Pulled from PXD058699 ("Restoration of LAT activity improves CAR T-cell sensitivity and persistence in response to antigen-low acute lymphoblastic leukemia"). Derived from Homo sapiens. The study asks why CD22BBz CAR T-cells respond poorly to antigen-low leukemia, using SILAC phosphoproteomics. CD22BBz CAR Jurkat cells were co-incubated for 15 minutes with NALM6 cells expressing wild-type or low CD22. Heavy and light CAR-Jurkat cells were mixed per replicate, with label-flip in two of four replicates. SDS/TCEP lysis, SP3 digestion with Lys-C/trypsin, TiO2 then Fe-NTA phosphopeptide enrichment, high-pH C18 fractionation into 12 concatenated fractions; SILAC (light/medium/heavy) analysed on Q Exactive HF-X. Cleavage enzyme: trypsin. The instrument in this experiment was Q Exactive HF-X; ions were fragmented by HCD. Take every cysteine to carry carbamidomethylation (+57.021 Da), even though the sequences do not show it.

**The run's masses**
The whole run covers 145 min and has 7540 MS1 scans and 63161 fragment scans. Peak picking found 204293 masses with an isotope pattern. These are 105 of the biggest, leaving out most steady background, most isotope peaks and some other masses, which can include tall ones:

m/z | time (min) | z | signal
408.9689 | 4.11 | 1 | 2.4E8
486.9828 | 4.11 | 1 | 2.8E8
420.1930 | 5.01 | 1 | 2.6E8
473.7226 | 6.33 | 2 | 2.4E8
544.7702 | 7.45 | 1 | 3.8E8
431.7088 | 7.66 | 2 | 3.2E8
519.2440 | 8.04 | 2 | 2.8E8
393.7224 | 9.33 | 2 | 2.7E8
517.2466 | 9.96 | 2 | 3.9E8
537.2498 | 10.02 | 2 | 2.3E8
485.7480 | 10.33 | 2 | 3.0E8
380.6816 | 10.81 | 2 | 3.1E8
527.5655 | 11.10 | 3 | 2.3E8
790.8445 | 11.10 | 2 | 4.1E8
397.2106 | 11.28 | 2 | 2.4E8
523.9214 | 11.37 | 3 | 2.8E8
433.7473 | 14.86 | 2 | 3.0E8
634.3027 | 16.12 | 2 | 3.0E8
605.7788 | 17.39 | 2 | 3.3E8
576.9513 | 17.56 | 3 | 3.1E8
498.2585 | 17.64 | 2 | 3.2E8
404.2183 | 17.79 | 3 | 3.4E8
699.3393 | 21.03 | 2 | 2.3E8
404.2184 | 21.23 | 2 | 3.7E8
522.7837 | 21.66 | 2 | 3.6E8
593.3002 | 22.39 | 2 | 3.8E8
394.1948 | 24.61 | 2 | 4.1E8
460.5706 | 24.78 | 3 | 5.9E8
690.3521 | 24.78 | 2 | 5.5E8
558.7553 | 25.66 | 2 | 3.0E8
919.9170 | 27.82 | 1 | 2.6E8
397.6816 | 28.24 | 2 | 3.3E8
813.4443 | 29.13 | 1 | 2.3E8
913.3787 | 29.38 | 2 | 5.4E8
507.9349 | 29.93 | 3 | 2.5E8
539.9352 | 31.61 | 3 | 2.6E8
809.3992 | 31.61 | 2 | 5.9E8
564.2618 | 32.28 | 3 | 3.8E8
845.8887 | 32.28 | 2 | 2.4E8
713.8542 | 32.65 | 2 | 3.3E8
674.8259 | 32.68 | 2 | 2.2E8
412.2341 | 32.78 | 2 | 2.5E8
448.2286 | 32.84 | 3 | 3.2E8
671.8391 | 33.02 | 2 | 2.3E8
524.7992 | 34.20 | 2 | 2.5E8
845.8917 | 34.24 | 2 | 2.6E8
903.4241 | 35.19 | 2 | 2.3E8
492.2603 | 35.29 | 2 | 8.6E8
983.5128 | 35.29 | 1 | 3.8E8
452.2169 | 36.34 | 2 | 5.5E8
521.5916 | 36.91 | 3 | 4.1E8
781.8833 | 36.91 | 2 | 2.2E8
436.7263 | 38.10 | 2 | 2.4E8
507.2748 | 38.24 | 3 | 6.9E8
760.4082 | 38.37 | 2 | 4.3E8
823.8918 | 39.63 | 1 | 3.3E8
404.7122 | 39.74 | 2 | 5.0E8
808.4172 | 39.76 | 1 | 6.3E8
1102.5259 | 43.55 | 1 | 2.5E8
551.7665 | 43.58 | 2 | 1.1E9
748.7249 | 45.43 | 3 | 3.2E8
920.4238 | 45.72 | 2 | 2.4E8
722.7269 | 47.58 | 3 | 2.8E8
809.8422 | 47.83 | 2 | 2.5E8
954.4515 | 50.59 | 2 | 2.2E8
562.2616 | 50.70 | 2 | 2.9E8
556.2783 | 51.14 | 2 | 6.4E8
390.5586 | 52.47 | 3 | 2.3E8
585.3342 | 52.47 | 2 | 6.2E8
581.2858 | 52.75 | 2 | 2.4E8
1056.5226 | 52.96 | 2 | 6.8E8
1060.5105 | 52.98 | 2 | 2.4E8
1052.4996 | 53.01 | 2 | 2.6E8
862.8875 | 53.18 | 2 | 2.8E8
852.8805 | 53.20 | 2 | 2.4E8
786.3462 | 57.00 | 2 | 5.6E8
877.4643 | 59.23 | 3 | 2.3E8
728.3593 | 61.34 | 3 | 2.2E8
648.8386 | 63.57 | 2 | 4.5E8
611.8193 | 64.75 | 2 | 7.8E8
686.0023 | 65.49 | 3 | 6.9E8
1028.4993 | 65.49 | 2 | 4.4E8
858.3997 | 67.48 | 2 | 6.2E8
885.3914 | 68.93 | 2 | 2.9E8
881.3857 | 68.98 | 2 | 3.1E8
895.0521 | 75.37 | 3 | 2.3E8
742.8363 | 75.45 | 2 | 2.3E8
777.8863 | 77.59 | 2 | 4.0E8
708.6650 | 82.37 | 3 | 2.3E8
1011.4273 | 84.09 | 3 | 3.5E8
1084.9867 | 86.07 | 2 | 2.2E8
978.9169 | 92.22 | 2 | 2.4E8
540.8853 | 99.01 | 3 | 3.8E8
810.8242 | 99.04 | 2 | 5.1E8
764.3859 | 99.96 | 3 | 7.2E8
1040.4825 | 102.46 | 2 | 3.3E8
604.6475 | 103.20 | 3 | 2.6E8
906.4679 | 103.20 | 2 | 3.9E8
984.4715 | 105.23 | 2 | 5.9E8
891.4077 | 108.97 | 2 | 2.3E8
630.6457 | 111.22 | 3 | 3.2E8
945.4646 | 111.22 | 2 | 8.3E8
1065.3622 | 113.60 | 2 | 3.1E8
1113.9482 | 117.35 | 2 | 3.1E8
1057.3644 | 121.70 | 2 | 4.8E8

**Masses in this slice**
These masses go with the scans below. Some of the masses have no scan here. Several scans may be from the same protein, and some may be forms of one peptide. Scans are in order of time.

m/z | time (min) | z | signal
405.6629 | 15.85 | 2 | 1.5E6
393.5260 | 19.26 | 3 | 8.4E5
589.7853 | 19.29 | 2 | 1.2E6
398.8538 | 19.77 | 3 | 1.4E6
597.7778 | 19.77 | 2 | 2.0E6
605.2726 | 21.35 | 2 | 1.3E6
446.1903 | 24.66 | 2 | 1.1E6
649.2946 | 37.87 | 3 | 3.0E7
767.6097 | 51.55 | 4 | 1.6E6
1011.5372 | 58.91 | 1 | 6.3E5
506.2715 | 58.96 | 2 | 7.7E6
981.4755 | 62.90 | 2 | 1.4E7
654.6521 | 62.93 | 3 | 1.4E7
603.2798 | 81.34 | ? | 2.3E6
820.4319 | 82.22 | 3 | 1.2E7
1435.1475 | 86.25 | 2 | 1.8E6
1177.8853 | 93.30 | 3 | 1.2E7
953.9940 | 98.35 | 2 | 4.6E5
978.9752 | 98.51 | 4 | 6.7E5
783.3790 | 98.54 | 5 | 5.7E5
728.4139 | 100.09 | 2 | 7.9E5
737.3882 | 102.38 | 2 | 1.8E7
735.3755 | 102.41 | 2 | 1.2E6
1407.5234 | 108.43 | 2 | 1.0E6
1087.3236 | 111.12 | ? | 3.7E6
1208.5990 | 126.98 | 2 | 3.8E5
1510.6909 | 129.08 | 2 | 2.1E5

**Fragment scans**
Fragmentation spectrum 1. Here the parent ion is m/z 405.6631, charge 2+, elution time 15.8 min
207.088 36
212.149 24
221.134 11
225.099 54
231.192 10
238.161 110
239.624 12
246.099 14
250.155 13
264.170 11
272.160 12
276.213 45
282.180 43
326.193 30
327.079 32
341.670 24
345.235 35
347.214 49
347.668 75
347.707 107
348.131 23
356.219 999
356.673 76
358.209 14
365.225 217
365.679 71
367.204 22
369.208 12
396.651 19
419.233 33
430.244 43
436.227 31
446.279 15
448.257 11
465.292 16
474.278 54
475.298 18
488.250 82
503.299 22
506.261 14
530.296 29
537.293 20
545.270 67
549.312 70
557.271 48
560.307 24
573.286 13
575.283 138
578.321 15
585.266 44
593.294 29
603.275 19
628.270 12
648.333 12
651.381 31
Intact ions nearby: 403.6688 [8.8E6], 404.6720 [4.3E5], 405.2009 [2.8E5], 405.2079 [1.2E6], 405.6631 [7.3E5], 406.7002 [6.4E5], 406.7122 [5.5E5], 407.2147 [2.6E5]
Peptide matches: none found

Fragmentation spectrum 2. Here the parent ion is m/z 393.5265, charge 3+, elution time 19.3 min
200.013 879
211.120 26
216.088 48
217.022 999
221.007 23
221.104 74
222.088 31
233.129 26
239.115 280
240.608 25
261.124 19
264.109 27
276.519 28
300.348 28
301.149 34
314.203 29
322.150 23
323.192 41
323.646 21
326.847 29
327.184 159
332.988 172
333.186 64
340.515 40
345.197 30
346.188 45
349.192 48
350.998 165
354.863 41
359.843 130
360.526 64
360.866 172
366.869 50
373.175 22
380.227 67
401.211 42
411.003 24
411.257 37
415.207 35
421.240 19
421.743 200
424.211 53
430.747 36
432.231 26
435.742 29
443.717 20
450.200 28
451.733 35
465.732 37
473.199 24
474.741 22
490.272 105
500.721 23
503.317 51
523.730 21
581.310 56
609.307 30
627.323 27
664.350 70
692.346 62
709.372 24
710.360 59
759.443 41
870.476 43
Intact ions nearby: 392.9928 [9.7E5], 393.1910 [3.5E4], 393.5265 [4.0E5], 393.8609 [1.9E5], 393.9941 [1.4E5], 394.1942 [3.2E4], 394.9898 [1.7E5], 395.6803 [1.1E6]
Peptide matches:
  THT[+79.9663]GER[+6.0201]PYK[+4.0251]: secure
From: Zinc finger protein 768 (ZNF768, Q9H5H4) (or a close relative)
Interpreted peaks: y2 = 314.203 | y3 = 411.257 | y6 = 759.443 | y6^2 = 380.227 | y8^3 = 359.843 | b2 = 239.115 | y7-H3PO4^2 = 421.743 | y8-H3PO4^2 = 490.272 | b2-H2O = 221.104 | b3-H3PO4 = 322.150 | b8-H3PO4^2 = 465.732 | a2 = 211.120 | precursor-H3PO4^3 = 360.866 | int GER[+6.0201] = 349.192

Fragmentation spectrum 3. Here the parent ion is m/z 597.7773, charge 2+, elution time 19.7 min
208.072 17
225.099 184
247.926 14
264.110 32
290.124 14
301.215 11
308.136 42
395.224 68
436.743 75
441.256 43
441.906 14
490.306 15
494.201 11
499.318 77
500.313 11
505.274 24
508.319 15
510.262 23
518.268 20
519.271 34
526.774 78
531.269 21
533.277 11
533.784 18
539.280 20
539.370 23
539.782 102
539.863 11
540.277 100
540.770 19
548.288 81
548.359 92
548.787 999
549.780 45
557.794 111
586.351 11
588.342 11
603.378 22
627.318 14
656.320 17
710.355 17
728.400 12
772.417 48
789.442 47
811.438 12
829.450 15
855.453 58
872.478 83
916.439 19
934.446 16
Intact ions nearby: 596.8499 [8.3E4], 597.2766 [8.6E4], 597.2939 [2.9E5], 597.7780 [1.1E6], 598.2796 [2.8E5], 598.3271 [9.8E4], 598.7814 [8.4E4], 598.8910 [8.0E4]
Peptide matches:
  SHT[+79.9663]GER[+6.0201]PYR[+6.0201]: secure
From: Zinc finger protein 768 (ZNF768, Q9H5H4) (or a close relative)
Interpreted peaks: y3 = 441.256 | y4 = 603.378 | y6 = 789.442 | y6^2 = 395.224 | b2 = 225.099 | y4-NH3 = 586.351 | y6-NH3 = 772.417 | y7-H3PO4 = 872.478 | y7-H3PO4^2 = 436.743 | y8-H3PO4^2 = 505.274 | b3-H3PO4 = 308.136 | b5-H3PO4 = 494.201 | b6-H3PO4 = 656.320 | b8-H3PO4 = 916.439 | precursor-H3PO4^2 = 548.787

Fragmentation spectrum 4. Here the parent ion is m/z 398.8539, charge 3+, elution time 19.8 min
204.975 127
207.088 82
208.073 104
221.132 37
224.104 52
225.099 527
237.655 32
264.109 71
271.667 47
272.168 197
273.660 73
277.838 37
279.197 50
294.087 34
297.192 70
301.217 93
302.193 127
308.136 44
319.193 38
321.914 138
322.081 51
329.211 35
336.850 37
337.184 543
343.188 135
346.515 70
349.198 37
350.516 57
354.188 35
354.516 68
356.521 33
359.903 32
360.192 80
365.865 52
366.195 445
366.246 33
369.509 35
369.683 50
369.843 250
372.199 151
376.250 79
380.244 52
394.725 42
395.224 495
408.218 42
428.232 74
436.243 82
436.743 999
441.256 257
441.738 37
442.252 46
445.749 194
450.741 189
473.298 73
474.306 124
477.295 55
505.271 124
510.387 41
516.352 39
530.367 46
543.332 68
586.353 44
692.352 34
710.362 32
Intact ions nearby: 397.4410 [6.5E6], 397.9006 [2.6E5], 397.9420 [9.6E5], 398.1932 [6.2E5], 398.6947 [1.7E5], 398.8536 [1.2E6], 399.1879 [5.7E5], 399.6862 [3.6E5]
The same neutral mass as scan 3, at another charge and at about the same time. Shared peaks include scan 3's b2, y3 and y6^2.
Peptide matches:
  SHT[+79.9663]GER[+6.0201]PYR[+6.0201]: secure
From: Zinc finger protein 768 (ZNF768, Q9H5H4) (or a close relative)
Interpreted peaks: y3 = 441.256 | y3^2 = 221.132 | y4^2 = 302.193 | y6^2 = 395.224 | y8^3 = 369.843 | b2 = 225.099 | y4-NH3 = 586.353 | y7-H3PO4^2 = 436.743 | y8-H3PO4^2 = 505.271 | b2-H2O = 207.088 | b3-H3PO4 = 308.136 | precursor-H3PO4^3 = 366.195

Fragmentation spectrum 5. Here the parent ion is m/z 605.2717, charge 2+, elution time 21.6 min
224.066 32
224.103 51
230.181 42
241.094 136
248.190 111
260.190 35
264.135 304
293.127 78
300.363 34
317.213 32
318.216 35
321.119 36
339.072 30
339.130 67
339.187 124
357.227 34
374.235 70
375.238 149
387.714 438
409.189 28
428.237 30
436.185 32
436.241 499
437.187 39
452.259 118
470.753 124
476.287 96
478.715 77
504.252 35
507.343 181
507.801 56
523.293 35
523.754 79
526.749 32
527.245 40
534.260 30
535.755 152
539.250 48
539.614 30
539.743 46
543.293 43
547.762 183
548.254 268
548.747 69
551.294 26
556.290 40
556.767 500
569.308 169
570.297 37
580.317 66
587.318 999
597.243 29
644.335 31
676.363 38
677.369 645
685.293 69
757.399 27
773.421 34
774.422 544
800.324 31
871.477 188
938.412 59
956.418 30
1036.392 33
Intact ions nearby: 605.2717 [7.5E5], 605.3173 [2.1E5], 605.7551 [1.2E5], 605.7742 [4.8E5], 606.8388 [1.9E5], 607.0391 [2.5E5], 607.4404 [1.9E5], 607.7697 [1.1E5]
Peptide matches:
  NGS[+79.9663]PPPGAPSSR[+6.0201]: secure
From: TSC22 domain family protein 4 (TSC22D4, Q9Y3Q8)
Interpreted peaks: y4 = 452.259 | y5 = 523.293 | y6 = 580.317 | y7 = 677.369 | y7^2 = 339.187 | y8 = 774.422 | y8^2 = 387.714 | y9 = 871.477 | y9^2 = 436.241 | y11^2 = 548.254 | b3 = 339.072 | y8-NH3 = 757.399 | y10-H3PO4^2 = 470.753 | y11-H2O^2 = 539.250 | y11-NH3^2 = 539.743 | b3-H3PO4 = 241.094 | precursor-H3PO4^2 = 556.290

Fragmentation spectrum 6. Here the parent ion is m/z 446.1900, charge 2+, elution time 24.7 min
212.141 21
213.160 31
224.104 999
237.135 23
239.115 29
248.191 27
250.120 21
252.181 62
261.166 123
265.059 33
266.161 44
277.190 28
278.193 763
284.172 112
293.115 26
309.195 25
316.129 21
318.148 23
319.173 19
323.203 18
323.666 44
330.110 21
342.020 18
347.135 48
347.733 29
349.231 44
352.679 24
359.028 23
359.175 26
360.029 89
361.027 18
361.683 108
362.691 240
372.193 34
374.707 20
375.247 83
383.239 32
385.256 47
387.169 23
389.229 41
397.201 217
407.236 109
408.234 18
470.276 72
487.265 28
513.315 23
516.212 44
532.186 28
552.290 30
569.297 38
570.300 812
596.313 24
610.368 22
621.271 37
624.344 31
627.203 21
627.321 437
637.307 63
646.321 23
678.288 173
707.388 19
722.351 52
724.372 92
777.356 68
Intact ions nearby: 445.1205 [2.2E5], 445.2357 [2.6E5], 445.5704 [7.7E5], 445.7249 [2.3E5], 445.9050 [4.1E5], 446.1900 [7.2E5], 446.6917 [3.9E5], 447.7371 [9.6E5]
Peptide matches:
  S[+79.9663]PGYEPR[+6.0201]: secure
From: Zinc finger protein 768 (ZNF768, Q9H5H4)
Interpreted peaks: y2 = 278.193 | y3 = 407.236 | y4 = 570.300 | y5 = 627.321 | y6 = 724.372 | y6^2 = 362.691 | b2 = 265.059 | y2-NH3 = 261.166 | y3-H2O = 389.229 | y4-H2O = 552.290 | b3-H3PO4 = 224.104 | b4-H3PO4 = 387.169 | b5-H3PO4 = 516.212 | precursor-H3PO4^2 = 397.201 | int YE = 293.115 | int PGY = 318.148

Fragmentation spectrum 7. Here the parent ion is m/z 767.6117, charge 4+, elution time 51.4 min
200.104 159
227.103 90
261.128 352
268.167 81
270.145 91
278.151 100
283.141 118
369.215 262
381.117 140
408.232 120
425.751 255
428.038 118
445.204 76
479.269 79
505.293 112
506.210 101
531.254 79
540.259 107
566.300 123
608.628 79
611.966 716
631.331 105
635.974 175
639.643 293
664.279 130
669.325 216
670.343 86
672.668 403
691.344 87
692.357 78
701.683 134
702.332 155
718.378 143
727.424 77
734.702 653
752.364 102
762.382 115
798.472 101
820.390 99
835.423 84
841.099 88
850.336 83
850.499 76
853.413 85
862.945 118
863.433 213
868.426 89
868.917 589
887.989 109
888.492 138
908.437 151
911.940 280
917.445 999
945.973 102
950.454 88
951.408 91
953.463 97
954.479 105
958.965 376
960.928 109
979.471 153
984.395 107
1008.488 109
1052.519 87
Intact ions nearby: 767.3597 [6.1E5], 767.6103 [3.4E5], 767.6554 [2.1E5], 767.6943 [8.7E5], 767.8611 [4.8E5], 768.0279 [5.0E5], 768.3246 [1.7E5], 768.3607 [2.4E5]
Peptide matches:
  AEK[+4.0251]PPLSASS[+79.9663]PQQR[+6.0201]PPEPETGESAGTS[+79.9663]R[+6.0201]: uncertain
  AEK[+4.0251]PPLSASS[+79.9663]PQQR[+6.0201]PPEPETGESAGT[+79.9663]SR[+6.0201]: outside chance
  AEK[+4.0251]PPLSAS[+79.9663]SPQQR[+6.0201]PPEPETGESAGTS[+79.9663]R[+6.0201]: outside chance
  AEK[+4.0251]PPLSAS[+79.9663]SPQQR[+6.0201]PPEPETGESAGT[+79.9663]SR[+6.0201]: outside chance
Positional isomers that this scan does not fully resolve.
From: TSC22 domain family protein 4 (TSC22D4, Q9Y3Q8)
Interpreted peaks (best match): y4 = 506.210 | y6 = 664.279 | y8 = 850.336 | b7 = 727.424 | b8 = 798.472 | b17^2 = 945.973 | y4-H3PO4 = 408.232 | y5-H3PO4 = 479.269 | y6-H3PO4 = 566.300 | y8-H3PO4 = 752.364 | y9-H3PO4 = 853.413 | y11-H3PO4^2 = 540.259 | y17-NH3^2 = 951.408

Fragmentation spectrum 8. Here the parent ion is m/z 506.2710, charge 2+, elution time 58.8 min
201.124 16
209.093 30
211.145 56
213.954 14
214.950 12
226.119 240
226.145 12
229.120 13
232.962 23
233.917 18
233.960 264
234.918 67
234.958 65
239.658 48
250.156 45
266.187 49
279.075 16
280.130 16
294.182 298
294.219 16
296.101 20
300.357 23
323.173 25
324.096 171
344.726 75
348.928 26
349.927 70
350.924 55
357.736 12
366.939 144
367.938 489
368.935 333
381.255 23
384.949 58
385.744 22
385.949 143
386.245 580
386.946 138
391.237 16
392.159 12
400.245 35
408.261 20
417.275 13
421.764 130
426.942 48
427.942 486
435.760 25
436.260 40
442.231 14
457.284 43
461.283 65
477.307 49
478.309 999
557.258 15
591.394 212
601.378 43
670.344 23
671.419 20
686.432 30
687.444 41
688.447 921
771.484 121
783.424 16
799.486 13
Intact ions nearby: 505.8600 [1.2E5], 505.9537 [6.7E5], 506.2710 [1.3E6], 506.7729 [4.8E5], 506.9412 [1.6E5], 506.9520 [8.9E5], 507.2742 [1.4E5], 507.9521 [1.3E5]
Peptide matches:
  AAT[+79.9663]PLPSLR[+6.0201]: secure
From: TSC22 domain family protein 4 (TSC22D4, Q9Y3Q8)
Interpreted peaks: y3 = 381.255 | y4 = 478.309 | y4^2 = 239.658 | y5 = 591.394 | y6 = 688.447 | y6^2 = 344.726 | b3 = 324.096 | y4-NH3 = 461.283 | y6-NH3 = 671.419 | y7-H3PO4 = 771.484 | y7-H3PO4^2 = 386.245 | y8-H3PO4^2 = 421.764 | b3-H3PO4 = 226.119 | b4-H3PO4 = 323.173 | b5-H3PO4 = 436.260 | a3 = 296.101 | precursor-H3PO4^2 = 457.284 | int SL = 201.124 | int PL = 211.145 | int T[+79.9663]P = 279.075 | int T[+79.9663]PL = 392.159

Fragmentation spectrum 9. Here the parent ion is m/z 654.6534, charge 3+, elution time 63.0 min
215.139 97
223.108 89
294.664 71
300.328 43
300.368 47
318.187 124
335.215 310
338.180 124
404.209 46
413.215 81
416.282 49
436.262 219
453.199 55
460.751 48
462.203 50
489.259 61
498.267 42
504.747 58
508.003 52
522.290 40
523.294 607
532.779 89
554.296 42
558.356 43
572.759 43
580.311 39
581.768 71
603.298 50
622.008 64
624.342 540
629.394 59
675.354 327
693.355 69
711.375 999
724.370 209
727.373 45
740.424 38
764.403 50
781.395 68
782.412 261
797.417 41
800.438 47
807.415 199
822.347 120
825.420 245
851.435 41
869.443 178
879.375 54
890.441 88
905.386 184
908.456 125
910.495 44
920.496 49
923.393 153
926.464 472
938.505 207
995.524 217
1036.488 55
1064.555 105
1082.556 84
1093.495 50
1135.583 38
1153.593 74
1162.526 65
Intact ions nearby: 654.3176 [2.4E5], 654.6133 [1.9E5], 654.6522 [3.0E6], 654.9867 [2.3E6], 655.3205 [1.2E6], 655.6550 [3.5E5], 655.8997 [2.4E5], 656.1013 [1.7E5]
Peptide matches:
  SYS[+79.9663]R[+6.0201]LETLGSASTSTPGR[+6.0201]: favoured
  S[+79.9663]YSR[+6.0201]LETLGSASTSTPGR[+6.0201]: outside chance
Positional isomers that this scan does not fully resolve.
From: Sororin (CDCA5, Q96FF9)
Interpreted peaks (best match): y3 = 335.215 | y4 = 436.262 | y5 = 523.294 | y6 = 624.342 | y7 = 711.375 | y8 = 782.412 | y9 = 869.443 | y10 = 926.464 | b6 = 822.347 | b7 = 923.393 | b7^2 = 462.203 | b8 = 1036.488 | b9 = 1093.495 | y3-NH3 = 318.187 | y8-H2O = 764.403 | y9-H2O = 851.435 | y10-H2O = 908.456 | b6-H3PO4 = 724.370 | b7-H3PO4 = 825.420 | b7-H2O = 905.386 | b7-H3PO4^2 = 413.215 | b7-H2O^2 = 453.199 | b8-H3PO4 = 938.505 | b9-H3PO4 = 995.524 | b9-H3PO4^2 = 498.267 | b10-H3PO4 = 1082.556 | b10-H2O = 1162.526 | b10-H2O^2 = 581.768 | b11-H3PO4 = 1153.593 | a2 = 223.108 | int TL = 215.139

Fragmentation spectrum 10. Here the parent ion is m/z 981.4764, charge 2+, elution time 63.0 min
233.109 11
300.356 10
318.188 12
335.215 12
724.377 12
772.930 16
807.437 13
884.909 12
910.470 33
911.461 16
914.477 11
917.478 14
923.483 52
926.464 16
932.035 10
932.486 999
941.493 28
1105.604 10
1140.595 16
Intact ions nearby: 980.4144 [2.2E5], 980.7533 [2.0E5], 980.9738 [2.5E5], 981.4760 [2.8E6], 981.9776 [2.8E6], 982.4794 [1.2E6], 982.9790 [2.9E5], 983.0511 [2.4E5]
Peptide matches:
  SYS[+79.9663]R[+6.0201]LETLGSASTSTPGR[+6.0201]: favoured
  S[+79.9663]YSR[+6.0201]LETLGSASTSTPGR[+6.0201]: outside chance
Positional isomers that this scan does not fully resolve.
From: Sororin (CDCA5, Q96FF9), if the peptide is right
Interpreted peaks (best match): y3 = 335.215 | y10 = 926.464 | y12 = 1140.595 | y15^2 = 772.930 | y3-NH3 = 318.188 | y16-H3PO4^2 = 807.437 | b6-H3PO4 = 724.377 | precursor-H3PO4^2 = 932.486

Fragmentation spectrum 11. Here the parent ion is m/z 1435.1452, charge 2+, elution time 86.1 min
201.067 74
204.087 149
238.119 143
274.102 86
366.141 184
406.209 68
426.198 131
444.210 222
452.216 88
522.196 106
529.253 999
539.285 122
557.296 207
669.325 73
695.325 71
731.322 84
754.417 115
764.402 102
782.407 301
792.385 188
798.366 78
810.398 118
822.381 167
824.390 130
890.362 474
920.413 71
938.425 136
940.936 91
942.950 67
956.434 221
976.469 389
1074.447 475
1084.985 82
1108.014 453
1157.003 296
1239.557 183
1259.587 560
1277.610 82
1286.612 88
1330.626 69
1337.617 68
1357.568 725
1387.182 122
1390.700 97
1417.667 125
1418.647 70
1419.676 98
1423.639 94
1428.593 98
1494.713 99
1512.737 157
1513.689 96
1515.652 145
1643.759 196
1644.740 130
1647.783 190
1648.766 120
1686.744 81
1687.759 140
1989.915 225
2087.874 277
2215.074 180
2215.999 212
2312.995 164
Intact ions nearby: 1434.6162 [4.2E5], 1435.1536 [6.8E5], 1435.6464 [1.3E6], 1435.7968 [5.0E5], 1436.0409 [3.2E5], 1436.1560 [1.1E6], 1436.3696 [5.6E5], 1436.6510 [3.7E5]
Peptide matches:
  SGELGLPGAPESSTASAPGEPSPPS[+79.9663]PPCR: probable
From: DDB1- and CUL4-associated factor 10 (DCAF10, Q5QP82)
Interpreted peaks: y4 = 529.253 | y7 = 890.362 | y9 = 1074.447 | y12 = 1357.568 | y13 = 1428.593 | y14 = 1515.652 | y20 = 2087.874 | y23 = 2312.995 | y23^2 = 1157.003 | b3 = 274.102 | b5 = 444.210 | b6 = 557.296 | b9 = 782.407 | b17 = 1512.737 | y6-H3PO4 = 695.325 | y7-H3PO4 = 792.385 | y9-H3PO4 = 976.469 | y12-H3PO4 = 1259.587 | y13-H3PO4 = 1330.626 | y14-H3PO4 = 1417.667 | y20-H3PO4 = 1989.915 | y23-H3PO4^2 = 1108.014 | b5-H2O = 426.198 | b6-H2O = 539.285 | b9-H2O = 764.402 | b17-H2O = 1494.713 | b19-H2O = 1648.766 | int PGAPE = 452.216

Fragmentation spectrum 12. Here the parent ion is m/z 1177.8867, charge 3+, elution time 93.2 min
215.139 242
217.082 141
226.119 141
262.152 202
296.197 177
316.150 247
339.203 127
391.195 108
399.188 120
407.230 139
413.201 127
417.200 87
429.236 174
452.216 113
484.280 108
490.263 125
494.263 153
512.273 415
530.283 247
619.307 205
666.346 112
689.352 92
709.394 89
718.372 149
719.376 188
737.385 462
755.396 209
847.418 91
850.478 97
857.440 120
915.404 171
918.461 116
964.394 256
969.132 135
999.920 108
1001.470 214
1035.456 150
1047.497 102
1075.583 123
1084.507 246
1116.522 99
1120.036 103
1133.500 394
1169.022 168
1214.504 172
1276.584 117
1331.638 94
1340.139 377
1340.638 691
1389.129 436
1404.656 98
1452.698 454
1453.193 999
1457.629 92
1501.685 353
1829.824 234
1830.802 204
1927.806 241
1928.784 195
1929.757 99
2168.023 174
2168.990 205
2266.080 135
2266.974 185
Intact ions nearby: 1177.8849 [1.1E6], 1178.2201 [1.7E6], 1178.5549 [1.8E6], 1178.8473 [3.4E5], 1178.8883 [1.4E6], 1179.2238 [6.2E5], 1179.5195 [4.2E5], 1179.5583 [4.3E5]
Peptide matches:
  LTVDTPGAPETLAPVAAPEEDKDS[+79.9663]EAEVEVESR: secure
From: Ski oncogene (SKI, P12755)
Interpreted peaks: y2 = 262.152 | y3 = 391.195 | y4 = 490.263 | y5 = 619.307 | y6 = 718.372 | y7 = 847.418 | y8 = 918.461 | y9 = 1047.497 | y10 = 1214.504 | y12 = 1457.629 | y16 = 1927.806 | y16^2 = 964.394 | y17^2 = 999.920 | y20^2 = 1133.500 | y21^2 = 1169.022 | y25^2 = 1389.129 | y28^2 = 1501.685 | b2 = 215.139 | b4 = 429.236 | b5 = 530.283 | b8 = 755.396 | y10-H3PO4 = 1116.522 | y16-H3PO4 = 1829.824 | y16-H3PO4^2 = 915.404 | y20-H3PO4 = 2168.023 | y20-H3PO4^2 = 1084.507 | y21-H3PO4^2 = 1120.036 | y25-H3PO4^2 = 1340.139 | y28-H3PO4^2 = 1452.698 | b3-H2O = 296.197 | b5-H2O = 512.273 | b7-H2O = 666.346 | b8-H2O = 737.385 | int DT = 217.082 | int PGA = 226.119 | int TVD = 316.150 | int APVA = 339.203 | int APET = 399.188 | int VDTP = 413.201 | int TVDT = 417.200 | int PGAPE = 452.216 | y25-H3PO4^2 M+1 = 1340.638 | y28-H3PO4^2 M+1 = 1453.193

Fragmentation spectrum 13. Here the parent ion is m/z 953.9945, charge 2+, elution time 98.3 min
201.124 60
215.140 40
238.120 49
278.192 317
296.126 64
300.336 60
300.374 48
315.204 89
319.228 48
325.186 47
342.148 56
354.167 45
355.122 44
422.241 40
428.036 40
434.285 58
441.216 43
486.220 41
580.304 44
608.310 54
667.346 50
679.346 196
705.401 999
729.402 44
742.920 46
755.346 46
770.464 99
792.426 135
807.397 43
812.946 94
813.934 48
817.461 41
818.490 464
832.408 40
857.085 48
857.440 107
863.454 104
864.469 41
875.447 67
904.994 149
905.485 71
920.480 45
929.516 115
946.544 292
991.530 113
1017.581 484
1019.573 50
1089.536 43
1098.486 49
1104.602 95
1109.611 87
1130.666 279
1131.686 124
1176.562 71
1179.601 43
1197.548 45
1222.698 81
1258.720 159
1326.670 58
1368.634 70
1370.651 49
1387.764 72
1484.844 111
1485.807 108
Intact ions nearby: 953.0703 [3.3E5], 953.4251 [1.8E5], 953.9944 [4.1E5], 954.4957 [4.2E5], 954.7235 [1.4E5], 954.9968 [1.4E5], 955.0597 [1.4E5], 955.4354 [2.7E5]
Peptide matches:
  ALAS[+79.9663]PEQLAQLPSSGVPR[+6.0201]: secure
From: TSC22 domain family protein 4 (TSC22D4, Q9Y3Q8)
Interpreted peaks: y2 = 278.192 | y4 = 434.285 | y7 = 705.401 | y8 = 818.490 | y9 = 946.544 | y10 = 1017.581 | y11 = 1130.666 | y12 = 1258.720 | y13 = 1387.764 | y14 = 1484.844 | y14^2 = 742.920 | y9-NH3 = 929.516 | y16-H3PO4^2 = 812.946 | b4-H3PO4 = 325.186 | b5-H3PO4 = 422.241 | b7-H3PO4 = 679.346 | b8-H3PO4 = 792.426 | b9-H3PO4 = 863.454 | b10-H3PO4 = 991.530 | b11-H3PO4 = 1104.602 | b13-H2O = 1368.634 | precursor-H3PO4^2 = 904.994 | int PEQLAQ = 667.346

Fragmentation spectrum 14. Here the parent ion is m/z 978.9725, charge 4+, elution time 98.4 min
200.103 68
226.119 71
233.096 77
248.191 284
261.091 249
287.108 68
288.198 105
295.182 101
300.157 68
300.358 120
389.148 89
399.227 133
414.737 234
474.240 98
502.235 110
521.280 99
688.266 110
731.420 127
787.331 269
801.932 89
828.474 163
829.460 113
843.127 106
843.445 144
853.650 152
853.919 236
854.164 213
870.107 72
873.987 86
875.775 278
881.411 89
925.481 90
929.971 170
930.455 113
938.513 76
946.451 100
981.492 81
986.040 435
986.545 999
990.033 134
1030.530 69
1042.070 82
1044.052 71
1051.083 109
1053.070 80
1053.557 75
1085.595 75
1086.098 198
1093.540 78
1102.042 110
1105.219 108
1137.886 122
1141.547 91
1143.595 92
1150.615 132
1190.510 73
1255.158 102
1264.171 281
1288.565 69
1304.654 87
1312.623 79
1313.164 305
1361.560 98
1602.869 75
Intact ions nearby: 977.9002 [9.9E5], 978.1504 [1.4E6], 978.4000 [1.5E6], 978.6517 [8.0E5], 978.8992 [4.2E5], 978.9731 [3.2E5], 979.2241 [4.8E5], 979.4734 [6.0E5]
Peptide matches:
  MELGAPEEM[+15.9949]GQVPPLDSR[+6.0201]PSS[+79.9663]PALYFTHDASLVHK[+4.0251]: uncertain
  MELGAPEEM[+15.9949]GQVPPLDS[+79.9663]R[+6.0201]PSSPALYFTHDASLVHK[+4.0251]: outside chance
  MELGAPEEM[+15.9949]GQVPPLDSR[+6.0201]PS[+79.9663]SPALYFTHDASLVHK[+4.0251]: outside chance
Positional isomers that this scan does not fully resolve.
From: TSC22 domain family protein 4 (TSC22D4, Q9Y3Q8), if the peptide is right
Interpreted peaks (best match): y2 = 288.198 | y14 = 1602.869 | y14^2 = 801.932 | y19^2 = 1102.042 | y23^2 = 1313.164 | y23^3 = 875.775 | y30^3 = 1137.886 | b2 = 261.091 | b5 = 502.235 | b12 = 1288.565 | y11-NH3 = 1304.654 | y19-H3PO4^2 = 1053.070 | y19-NH3^2 = 1093.540 | y23-H3PO4^2 = 1264.171 | a2 = 233.096 | a5 = 474.240 | int GAP = 226.119 | int ELG = 300.157 | int PEEM[+15.9949]GQ = 688.266

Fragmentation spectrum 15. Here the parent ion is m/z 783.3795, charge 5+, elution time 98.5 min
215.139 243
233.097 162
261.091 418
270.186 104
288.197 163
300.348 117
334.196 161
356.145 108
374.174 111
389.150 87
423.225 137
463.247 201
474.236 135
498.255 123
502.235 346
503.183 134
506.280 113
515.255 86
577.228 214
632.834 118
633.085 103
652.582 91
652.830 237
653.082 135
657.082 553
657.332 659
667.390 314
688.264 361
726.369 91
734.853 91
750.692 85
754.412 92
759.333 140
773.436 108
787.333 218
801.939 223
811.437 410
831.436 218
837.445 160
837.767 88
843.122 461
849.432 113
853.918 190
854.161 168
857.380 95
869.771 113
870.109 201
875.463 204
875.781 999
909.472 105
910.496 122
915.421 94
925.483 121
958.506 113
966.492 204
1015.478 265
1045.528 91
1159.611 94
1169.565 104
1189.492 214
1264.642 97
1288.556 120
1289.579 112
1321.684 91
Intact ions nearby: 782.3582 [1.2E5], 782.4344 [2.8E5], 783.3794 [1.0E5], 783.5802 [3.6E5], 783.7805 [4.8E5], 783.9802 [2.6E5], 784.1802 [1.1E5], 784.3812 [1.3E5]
Peptide matches:
  MELGAPEEM[+15.9949]GQVPPLDSR[+6.0201]PSS[+79.9663]PALYFTHDASLVHK[+4.0251]: uncertain
  MELGAPEEM[+15.9949]GQVPPLDS[+79.9663]R[+6.0201]PSSPALYFTHDASLVHK[+4.0251]: outside chance
  MELGAPEEM[+15.9949]GQVPPLDSR[+6.0201]PS[+79.9663]SPALYFTHDASLVHK[+4.0251]: outside chance
Positional isomers that this scan does not fully resolve.
From: TSC22 domain family protein 4 (TSC22D4, Q9Y3Q8)
Interpreted peaks (best match): y2 = 288.197 | y7 = 773.436 | y8 = 910.496 | y9^2 = 506.280 | y11 = 1321.684 | y14^2 = 801.939 | y22^2 = 1264.642 | y23^3 = 875.781 | b2 = 261.091 | b3 = 374.174 | b5 = 502.235 | b8 = 857.380 | b11 = 1189.492 | b12 = 1288.556 | y2-H2O = 270.186 | y11-NH3^2 = 652.830 | a2 = 233.097 | a5 = 474.236 | int PEE = 356.145 | int PPLD = 423.225 | int PEEM[+15.9949] = 503.183 | int PEEM[+15.9949]GQ = 688.264

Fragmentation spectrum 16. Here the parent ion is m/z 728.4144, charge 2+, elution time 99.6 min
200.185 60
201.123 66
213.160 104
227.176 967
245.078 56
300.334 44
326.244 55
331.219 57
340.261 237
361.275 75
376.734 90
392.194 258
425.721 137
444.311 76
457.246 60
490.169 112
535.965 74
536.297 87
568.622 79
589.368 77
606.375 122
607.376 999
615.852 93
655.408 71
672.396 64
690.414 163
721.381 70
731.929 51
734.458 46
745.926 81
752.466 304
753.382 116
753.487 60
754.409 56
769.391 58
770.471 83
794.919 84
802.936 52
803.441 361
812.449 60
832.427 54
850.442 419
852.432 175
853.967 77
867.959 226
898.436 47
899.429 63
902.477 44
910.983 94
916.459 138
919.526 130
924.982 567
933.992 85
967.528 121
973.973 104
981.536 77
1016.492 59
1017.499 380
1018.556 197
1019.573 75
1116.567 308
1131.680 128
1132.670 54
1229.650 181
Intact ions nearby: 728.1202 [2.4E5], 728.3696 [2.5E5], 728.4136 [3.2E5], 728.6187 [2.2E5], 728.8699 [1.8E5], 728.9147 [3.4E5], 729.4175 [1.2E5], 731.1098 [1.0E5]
Peptide matches:
  ILIVTQT[+79.9663]PPYVK[+4.0251]: secure
From: La-related protein 1B (LARP1B, Q659C4)
Interpreted peaks: y5 = 607.376 | y7 = 916.459 | y8 = 1017.499 | y9 = 1116.567 | y10 = 1229.650 | b2 = 227.176 | b3 = 340.261 | y6-H3PO4 = 690.414 | y7-H2O = 898.436 | y7-NH3 = 899.429 | y8-H3PO4 = 919.526 | y10-H3PO4 = 1131.680 | b7-NH3 = 832.427 | int LIV = 326.244 | int PPYV = 457.246

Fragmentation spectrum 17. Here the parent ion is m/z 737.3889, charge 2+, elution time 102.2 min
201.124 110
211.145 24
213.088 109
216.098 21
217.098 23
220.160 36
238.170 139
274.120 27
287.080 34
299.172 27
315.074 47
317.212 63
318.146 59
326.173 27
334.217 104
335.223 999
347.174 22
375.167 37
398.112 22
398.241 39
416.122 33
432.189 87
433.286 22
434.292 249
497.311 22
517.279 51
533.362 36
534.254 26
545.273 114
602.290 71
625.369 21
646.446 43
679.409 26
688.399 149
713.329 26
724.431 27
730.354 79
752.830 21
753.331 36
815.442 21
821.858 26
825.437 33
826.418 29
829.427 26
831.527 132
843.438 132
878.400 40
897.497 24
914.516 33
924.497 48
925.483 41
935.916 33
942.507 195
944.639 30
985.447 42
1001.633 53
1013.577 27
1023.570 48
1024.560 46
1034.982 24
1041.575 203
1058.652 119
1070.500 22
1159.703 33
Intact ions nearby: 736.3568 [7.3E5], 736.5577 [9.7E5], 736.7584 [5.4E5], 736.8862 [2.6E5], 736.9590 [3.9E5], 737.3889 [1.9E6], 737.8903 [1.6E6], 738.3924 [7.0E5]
Peptide matches:
  S[+79.9663]FTGGLGQLVVPSK[+4.0251]: secure
From: TSC22 domain family protein 4 (TSC22D4, Q9Y3Q8)
Interpreted peaks: y2 = 238.170 | y3 = 335.223 | y4 = 434.292 | y5 = 533.362 | y6 = 646.446 | y8 = 831.527 | y10 = 1001.633 | y11 = 1058.652 | y12 = 1159.703 | b2 = 315.074 | b3 = 416.122 | y2-H2O = 220.160 | y3-H2O = 317.212 | b2-H3PO4 = 217.098 | b3-H3PO4 = 318.146 | b3-H2O = 398.112 | b4-H3PO4 = 375.167 | b5-H3PO4 = 432.189 | b6-H3PO4 = 545.273 | b7-H3PO4 = 602.290 | b8-H3PO4 = 730.354 | b9-H3PO4 = 843.438 | b10-H3PO4 = 942.507 | b11-H3PO4 = 1041.575 | a2 = 287.080 | precursor-H3PO4^2 = 688.399 | int TGG = 216.098 | int LGQ = 299.172 | int GQLV = 398.241

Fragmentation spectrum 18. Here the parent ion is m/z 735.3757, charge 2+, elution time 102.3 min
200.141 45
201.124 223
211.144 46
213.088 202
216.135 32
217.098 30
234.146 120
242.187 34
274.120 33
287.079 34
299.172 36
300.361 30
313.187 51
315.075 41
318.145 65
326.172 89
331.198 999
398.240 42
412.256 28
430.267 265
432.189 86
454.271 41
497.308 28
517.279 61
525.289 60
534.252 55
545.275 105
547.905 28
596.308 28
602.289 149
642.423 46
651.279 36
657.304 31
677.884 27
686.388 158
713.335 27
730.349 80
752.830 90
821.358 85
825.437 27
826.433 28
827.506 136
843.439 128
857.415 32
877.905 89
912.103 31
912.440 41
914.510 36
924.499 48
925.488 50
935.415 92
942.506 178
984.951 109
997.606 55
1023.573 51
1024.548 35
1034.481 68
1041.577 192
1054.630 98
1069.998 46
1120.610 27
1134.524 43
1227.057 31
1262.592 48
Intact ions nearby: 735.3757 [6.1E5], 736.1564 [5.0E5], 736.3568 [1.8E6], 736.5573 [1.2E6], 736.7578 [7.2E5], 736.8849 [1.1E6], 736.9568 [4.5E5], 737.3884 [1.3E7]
Against scan 17, this peptide measures about 4.03 Da lighter. The peaks in common include scan 17's b2. Moved by the same mass: that scan's y2 to 234.146, y3 to 331.198, y4 to 430.267, y6 to 642.423, y8 to 827.506.
Peptide matches:
  S[+79.9663]FTGGLGQLVVPSK: probable
From: TSC22 domain family protein 4 (TSC22D4, Q9Y3Q8)
Interpreted peaks: y2 = 234.146 | y3 = 331.198 | y4 = 430.267 | y6 = 642.423 | y8 = 827.506 | y10 = 997.606 | y11 = 1054.630 | b2 = 315.075 | y2-H2O = 216.135 | y3-H2O = 313.187 | y4-H2O = 412.256 | b2-H3PO4 = 217.098 | b3-H3PO4 = 318.145 | b5-H3PO4 = 432.189 | b6-H3PO4 = 545.275 | b8-H3PO4 = 730.349 | b9-H3PO4 = 843.439 | b10-H3PO4 = 942.506 | b11-H3PO4 = 1041.577 | a2 = 287.079 | precursor-H3PO4^2 = 686.388 | int LGQ = 299.172 | int GQLV = 398.240

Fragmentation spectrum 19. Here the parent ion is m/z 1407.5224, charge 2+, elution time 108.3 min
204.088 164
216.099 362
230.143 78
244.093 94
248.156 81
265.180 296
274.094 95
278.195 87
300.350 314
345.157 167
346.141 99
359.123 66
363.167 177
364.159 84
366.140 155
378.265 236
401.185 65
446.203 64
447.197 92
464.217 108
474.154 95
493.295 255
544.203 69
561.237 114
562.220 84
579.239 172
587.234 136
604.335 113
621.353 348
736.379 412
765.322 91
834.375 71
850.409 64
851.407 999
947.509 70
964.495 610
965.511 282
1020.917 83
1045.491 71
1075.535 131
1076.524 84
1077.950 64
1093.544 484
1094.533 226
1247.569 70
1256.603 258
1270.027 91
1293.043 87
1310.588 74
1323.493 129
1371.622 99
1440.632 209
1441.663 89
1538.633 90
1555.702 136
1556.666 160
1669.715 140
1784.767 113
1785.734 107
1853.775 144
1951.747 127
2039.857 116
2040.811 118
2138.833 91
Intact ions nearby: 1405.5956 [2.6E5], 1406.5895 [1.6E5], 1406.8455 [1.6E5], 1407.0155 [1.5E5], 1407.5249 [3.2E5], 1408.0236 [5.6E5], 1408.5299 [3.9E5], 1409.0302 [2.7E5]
Peptide matches:
  NTFTDWS[+79.9663]DNDS[+79.9663]DYEIDDQDLNK[+4.0251]: secure
From: La-related protein 1B (LARP1B, Q659C4)
Interpreted peaks: y2 = 265.180 | y3 = 378.265 | y4 = 493.295 | y5 = 621.353 | y6 = 736.379 | y7 = 851.407 | y8 = 964.495 | y9 = 1093.544 | y10 = 1256.603 | y11 = 1371.622 | y12 = 1538.633 | b2 = 216.099 | b3 = 363.167 | b4 = 464.217 | b5 = 579.239 | b6 = 765.322 | y2-NH3 = 248.156 | y5-NH3 = 604.335 | y7-NH3 = 834.375 | y9-H2O = 1075.535 | y9-NH3 = 1076.524 | y12-H3PO4 = 1440.632 | y14-H3PO4 = 1669.715 | y15-H3PO4 = 1784.767 | y16-H3PO4 = 1951.747 | b3-H2O = 345.157 | b3-NH3 = 346.141 | b4-H2O = 446.203 | b5-H2O = 561.237 | b5-NH3 = 562.220 | int DQ = 244.093 | int DDQ = 359.123

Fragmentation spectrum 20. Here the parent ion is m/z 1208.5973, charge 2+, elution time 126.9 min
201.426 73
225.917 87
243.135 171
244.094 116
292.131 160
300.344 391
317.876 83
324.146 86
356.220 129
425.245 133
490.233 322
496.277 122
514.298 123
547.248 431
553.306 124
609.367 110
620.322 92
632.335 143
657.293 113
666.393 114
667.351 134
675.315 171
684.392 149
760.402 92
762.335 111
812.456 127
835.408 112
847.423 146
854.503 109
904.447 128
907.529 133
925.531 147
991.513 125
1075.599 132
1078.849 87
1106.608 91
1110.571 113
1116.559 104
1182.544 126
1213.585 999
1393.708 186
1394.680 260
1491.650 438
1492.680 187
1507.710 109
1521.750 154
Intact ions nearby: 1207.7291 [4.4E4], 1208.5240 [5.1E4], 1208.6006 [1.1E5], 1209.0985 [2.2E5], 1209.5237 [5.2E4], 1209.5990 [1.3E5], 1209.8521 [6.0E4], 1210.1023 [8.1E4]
Peptide matches:
  LELASLGLGAPT[+79.9663]PPSGLSQGPTSW: probable
  LELASLGLGAPTPPS[+79.9663]GLSQGPTSW: outside chance
Positional isomers that this scan does not fully resolve.
From: TSC22 domain family protein 4 (TSC22D4, Q9Y3Q8)
Interpreted peaks (best match): y2 = 292.131 | y4 = 490.233 | y5 = 547.248 | y6 = 675.315 | y7 = 762.335 | y12 = 1213.585 | y14 = 1491.650 | b2 = 243.135 | b3 = 356.220 | b7 = 684.392 | b9 = 854.503 | b10 = 925.531 | y6-H2O = 657.293 | y16-H3PO4 = 1521.750 | b5-H2O = 496.277 | b6-H2O = 609.367 | b7-H2O = 666.393 | b10-H2O = 907.529

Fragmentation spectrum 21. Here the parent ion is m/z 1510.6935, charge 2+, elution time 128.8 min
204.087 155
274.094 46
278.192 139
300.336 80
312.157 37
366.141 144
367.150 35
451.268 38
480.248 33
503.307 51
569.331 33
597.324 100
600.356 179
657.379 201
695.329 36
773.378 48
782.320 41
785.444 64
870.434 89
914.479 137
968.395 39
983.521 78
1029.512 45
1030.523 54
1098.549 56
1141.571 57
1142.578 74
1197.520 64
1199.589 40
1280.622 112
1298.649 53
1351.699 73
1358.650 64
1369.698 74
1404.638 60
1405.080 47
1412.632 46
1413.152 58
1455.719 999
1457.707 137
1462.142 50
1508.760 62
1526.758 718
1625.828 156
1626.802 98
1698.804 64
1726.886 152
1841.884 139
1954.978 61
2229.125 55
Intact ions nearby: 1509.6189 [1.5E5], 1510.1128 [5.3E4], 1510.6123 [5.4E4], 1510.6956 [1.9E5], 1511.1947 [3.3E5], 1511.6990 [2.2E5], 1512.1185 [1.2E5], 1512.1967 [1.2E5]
Peptide matches:
  LDSVS[+79.9663]IGS[+79.9663]FLDTVAPSELDEQGPPGAPR[+6.0201]: uncertain
  LDS[+79.9663]VSIGS[+79.9663]FLDTVAPSELDEQGPPGAPR[+6.0201]: uncertain
Positional isomers that this scan does not fully resolve.
From: Leucine rich adaptor protein 1 (LURAP1, Q96LR2)
Interpreted peaks (best match): y2 = 278.192 | y5 = 503.307 | y6 = 600.356 | y7 = 657.379 | y8 = 785.444 | y9 = 914.479 | y10 = 1029.512 | y11 = 1142.578 | y13 = 1358.650 | y14 = 1455.719 | y15 = 1526.758 | y16 = 1625.828 | y17 = 1726.886 | y18 = 1841.884 | y19 = 1954.978 | y15-H2O = 1508.760 | b6-H3PO4 = 597.324 | b9-H3PO4 = 968.395 | y10 M+1 = 1030.523

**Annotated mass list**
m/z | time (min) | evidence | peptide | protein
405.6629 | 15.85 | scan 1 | unknown | -
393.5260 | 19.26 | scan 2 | THT[+79.9663]GER[+6.0201]PYK[+4.0251] | ZNF768 (or a close relative)
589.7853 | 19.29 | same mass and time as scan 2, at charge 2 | THT[+79.9663]GER[+6.0201]PYK[+4.0251] | ZNF768 (or a close relative)
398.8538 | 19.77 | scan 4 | SHT[+79.9663]GER[+6.0201]PYR[+6.0201] | ZNF768 (or a close relative)
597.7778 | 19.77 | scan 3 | SHT[+79.9663]GER[+6.0201]PYR[+6.0201] | ZNF768 (or a close relative)
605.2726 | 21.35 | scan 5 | NGS[+79.9663]PPPGAPSSR[+6.0201] | TSC22D4
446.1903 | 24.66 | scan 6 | S[+79.9663]PGYEPR[+6.0201] | ZNF768
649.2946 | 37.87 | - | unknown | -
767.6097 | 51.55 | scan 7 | AEK[+4.0251]PPLSASS[+79.9663]PQQR[+6.0201]PPEPETGESAGTS[+79.9663]R[+6.0201] (site uncertain) | TSC22D4
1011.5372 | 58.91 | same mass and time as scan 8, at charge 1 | AAT[+79.9663]PLPSLR[+6.0201] | TSC22D4
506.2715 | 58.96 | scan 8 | AAT[+79.9663]PLPSLR[+6.0201] | TSC22D4
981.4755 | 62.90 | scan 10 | SYS[+79.9663]R[+6.0201]LETLGSASTSTPGR[+6.0201] (uncertain) | CDCA5, if the peptide is right
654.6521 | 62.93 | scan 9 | SYS[+79.9663]R[+6.0201]LETLGSASTSTPGR[+6.0201] (site uncertain) | CDCA5
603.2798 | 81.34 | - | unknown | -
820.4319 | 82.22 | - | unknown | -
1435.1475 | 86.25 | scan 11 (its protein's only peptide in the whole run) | SGELGLPGAPESSTASAPGEPSPPS[+79.9663]PPCR | DCAF10 (rests on one peptide)
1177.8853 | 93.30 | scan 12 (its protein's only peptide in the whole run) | LTVDTPGAPETLAPVAAPEEDKDS[+79.9663]EAEVEVESR | SKI (rests on one peptide)
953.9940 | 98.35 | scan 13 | ALAS[+79.9663]PEQLAQLPSSGVPR[+6.0201] | TSC22D4
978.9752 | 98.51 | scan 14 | MELGAPEEM[+15.9949]GQVPPLDSR[+6.0201]PSS[+79.9663]PALYFTHDASLVHK[+4.0251] (only a guess) | TSC22D4, if the peptide is right
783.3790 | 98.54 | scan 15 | MELGAPEEM[+15.9949]GQVPPLDSR[+6.0201]PSS[+79.9663]PALYFTHDASLVHK[+4.0251] (site uncertain) | TSC22D4
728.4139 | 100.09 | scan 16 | ILIVTQT[+79.9663]PPYVK[+4.0251] | LARP1B
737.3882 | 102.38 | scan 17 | S[+79.9663]FTGGLGQLVVPSK[+4.0251] | TSC22D4
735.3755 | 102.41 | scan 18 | S[+79.9663]FTGGLGQLVVPSK | TSC22D4
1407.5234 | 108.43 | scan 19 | NTFTDWS[+79.9663]DNDS[+79.9663]DYEIDDQDLNK[+4.0251] | LARP1B
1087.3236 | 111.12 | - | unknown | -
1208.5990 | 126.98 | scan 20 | LELASLGLGAPT[+79.9663]PPSGLSQGPTSW (site uncertain) | TSC22D4
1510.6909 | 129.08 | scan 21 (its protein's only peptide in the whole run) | LDSVS[+79.9663]IGS[+79.9663]FLDTVAPSELDEQGPPGAPR[+6.0201] (site uncertain) | LURAP1 (rests on one peptide)

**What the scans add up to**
- Scans 2, 3, 4 and 6: 3 peptides of Zinc finger protein 768 (ZNF768, Q9H5H4). These scans cover residues 125-131, 310-318 and 478-486 of its 540 residues. 2 of the peptides could also come from a close relative.
- Scans 5, 7, 8, 13, 15, 17, 18 and 20: 7 peptides of TSC22 domain family protein 4 (TSC22D4, Q9Y3Q8). These scans cover residues 60-71, 128-151, 165-178, 181-217, 244-278 and 367-384 of its 395 residues. Scan 14 may belong here too.
- Scans 16 and 19: 2 peptides of La-related protein 1B (LARP1B, Q659C4). These scans cover residues 426-459 of its 914 residues.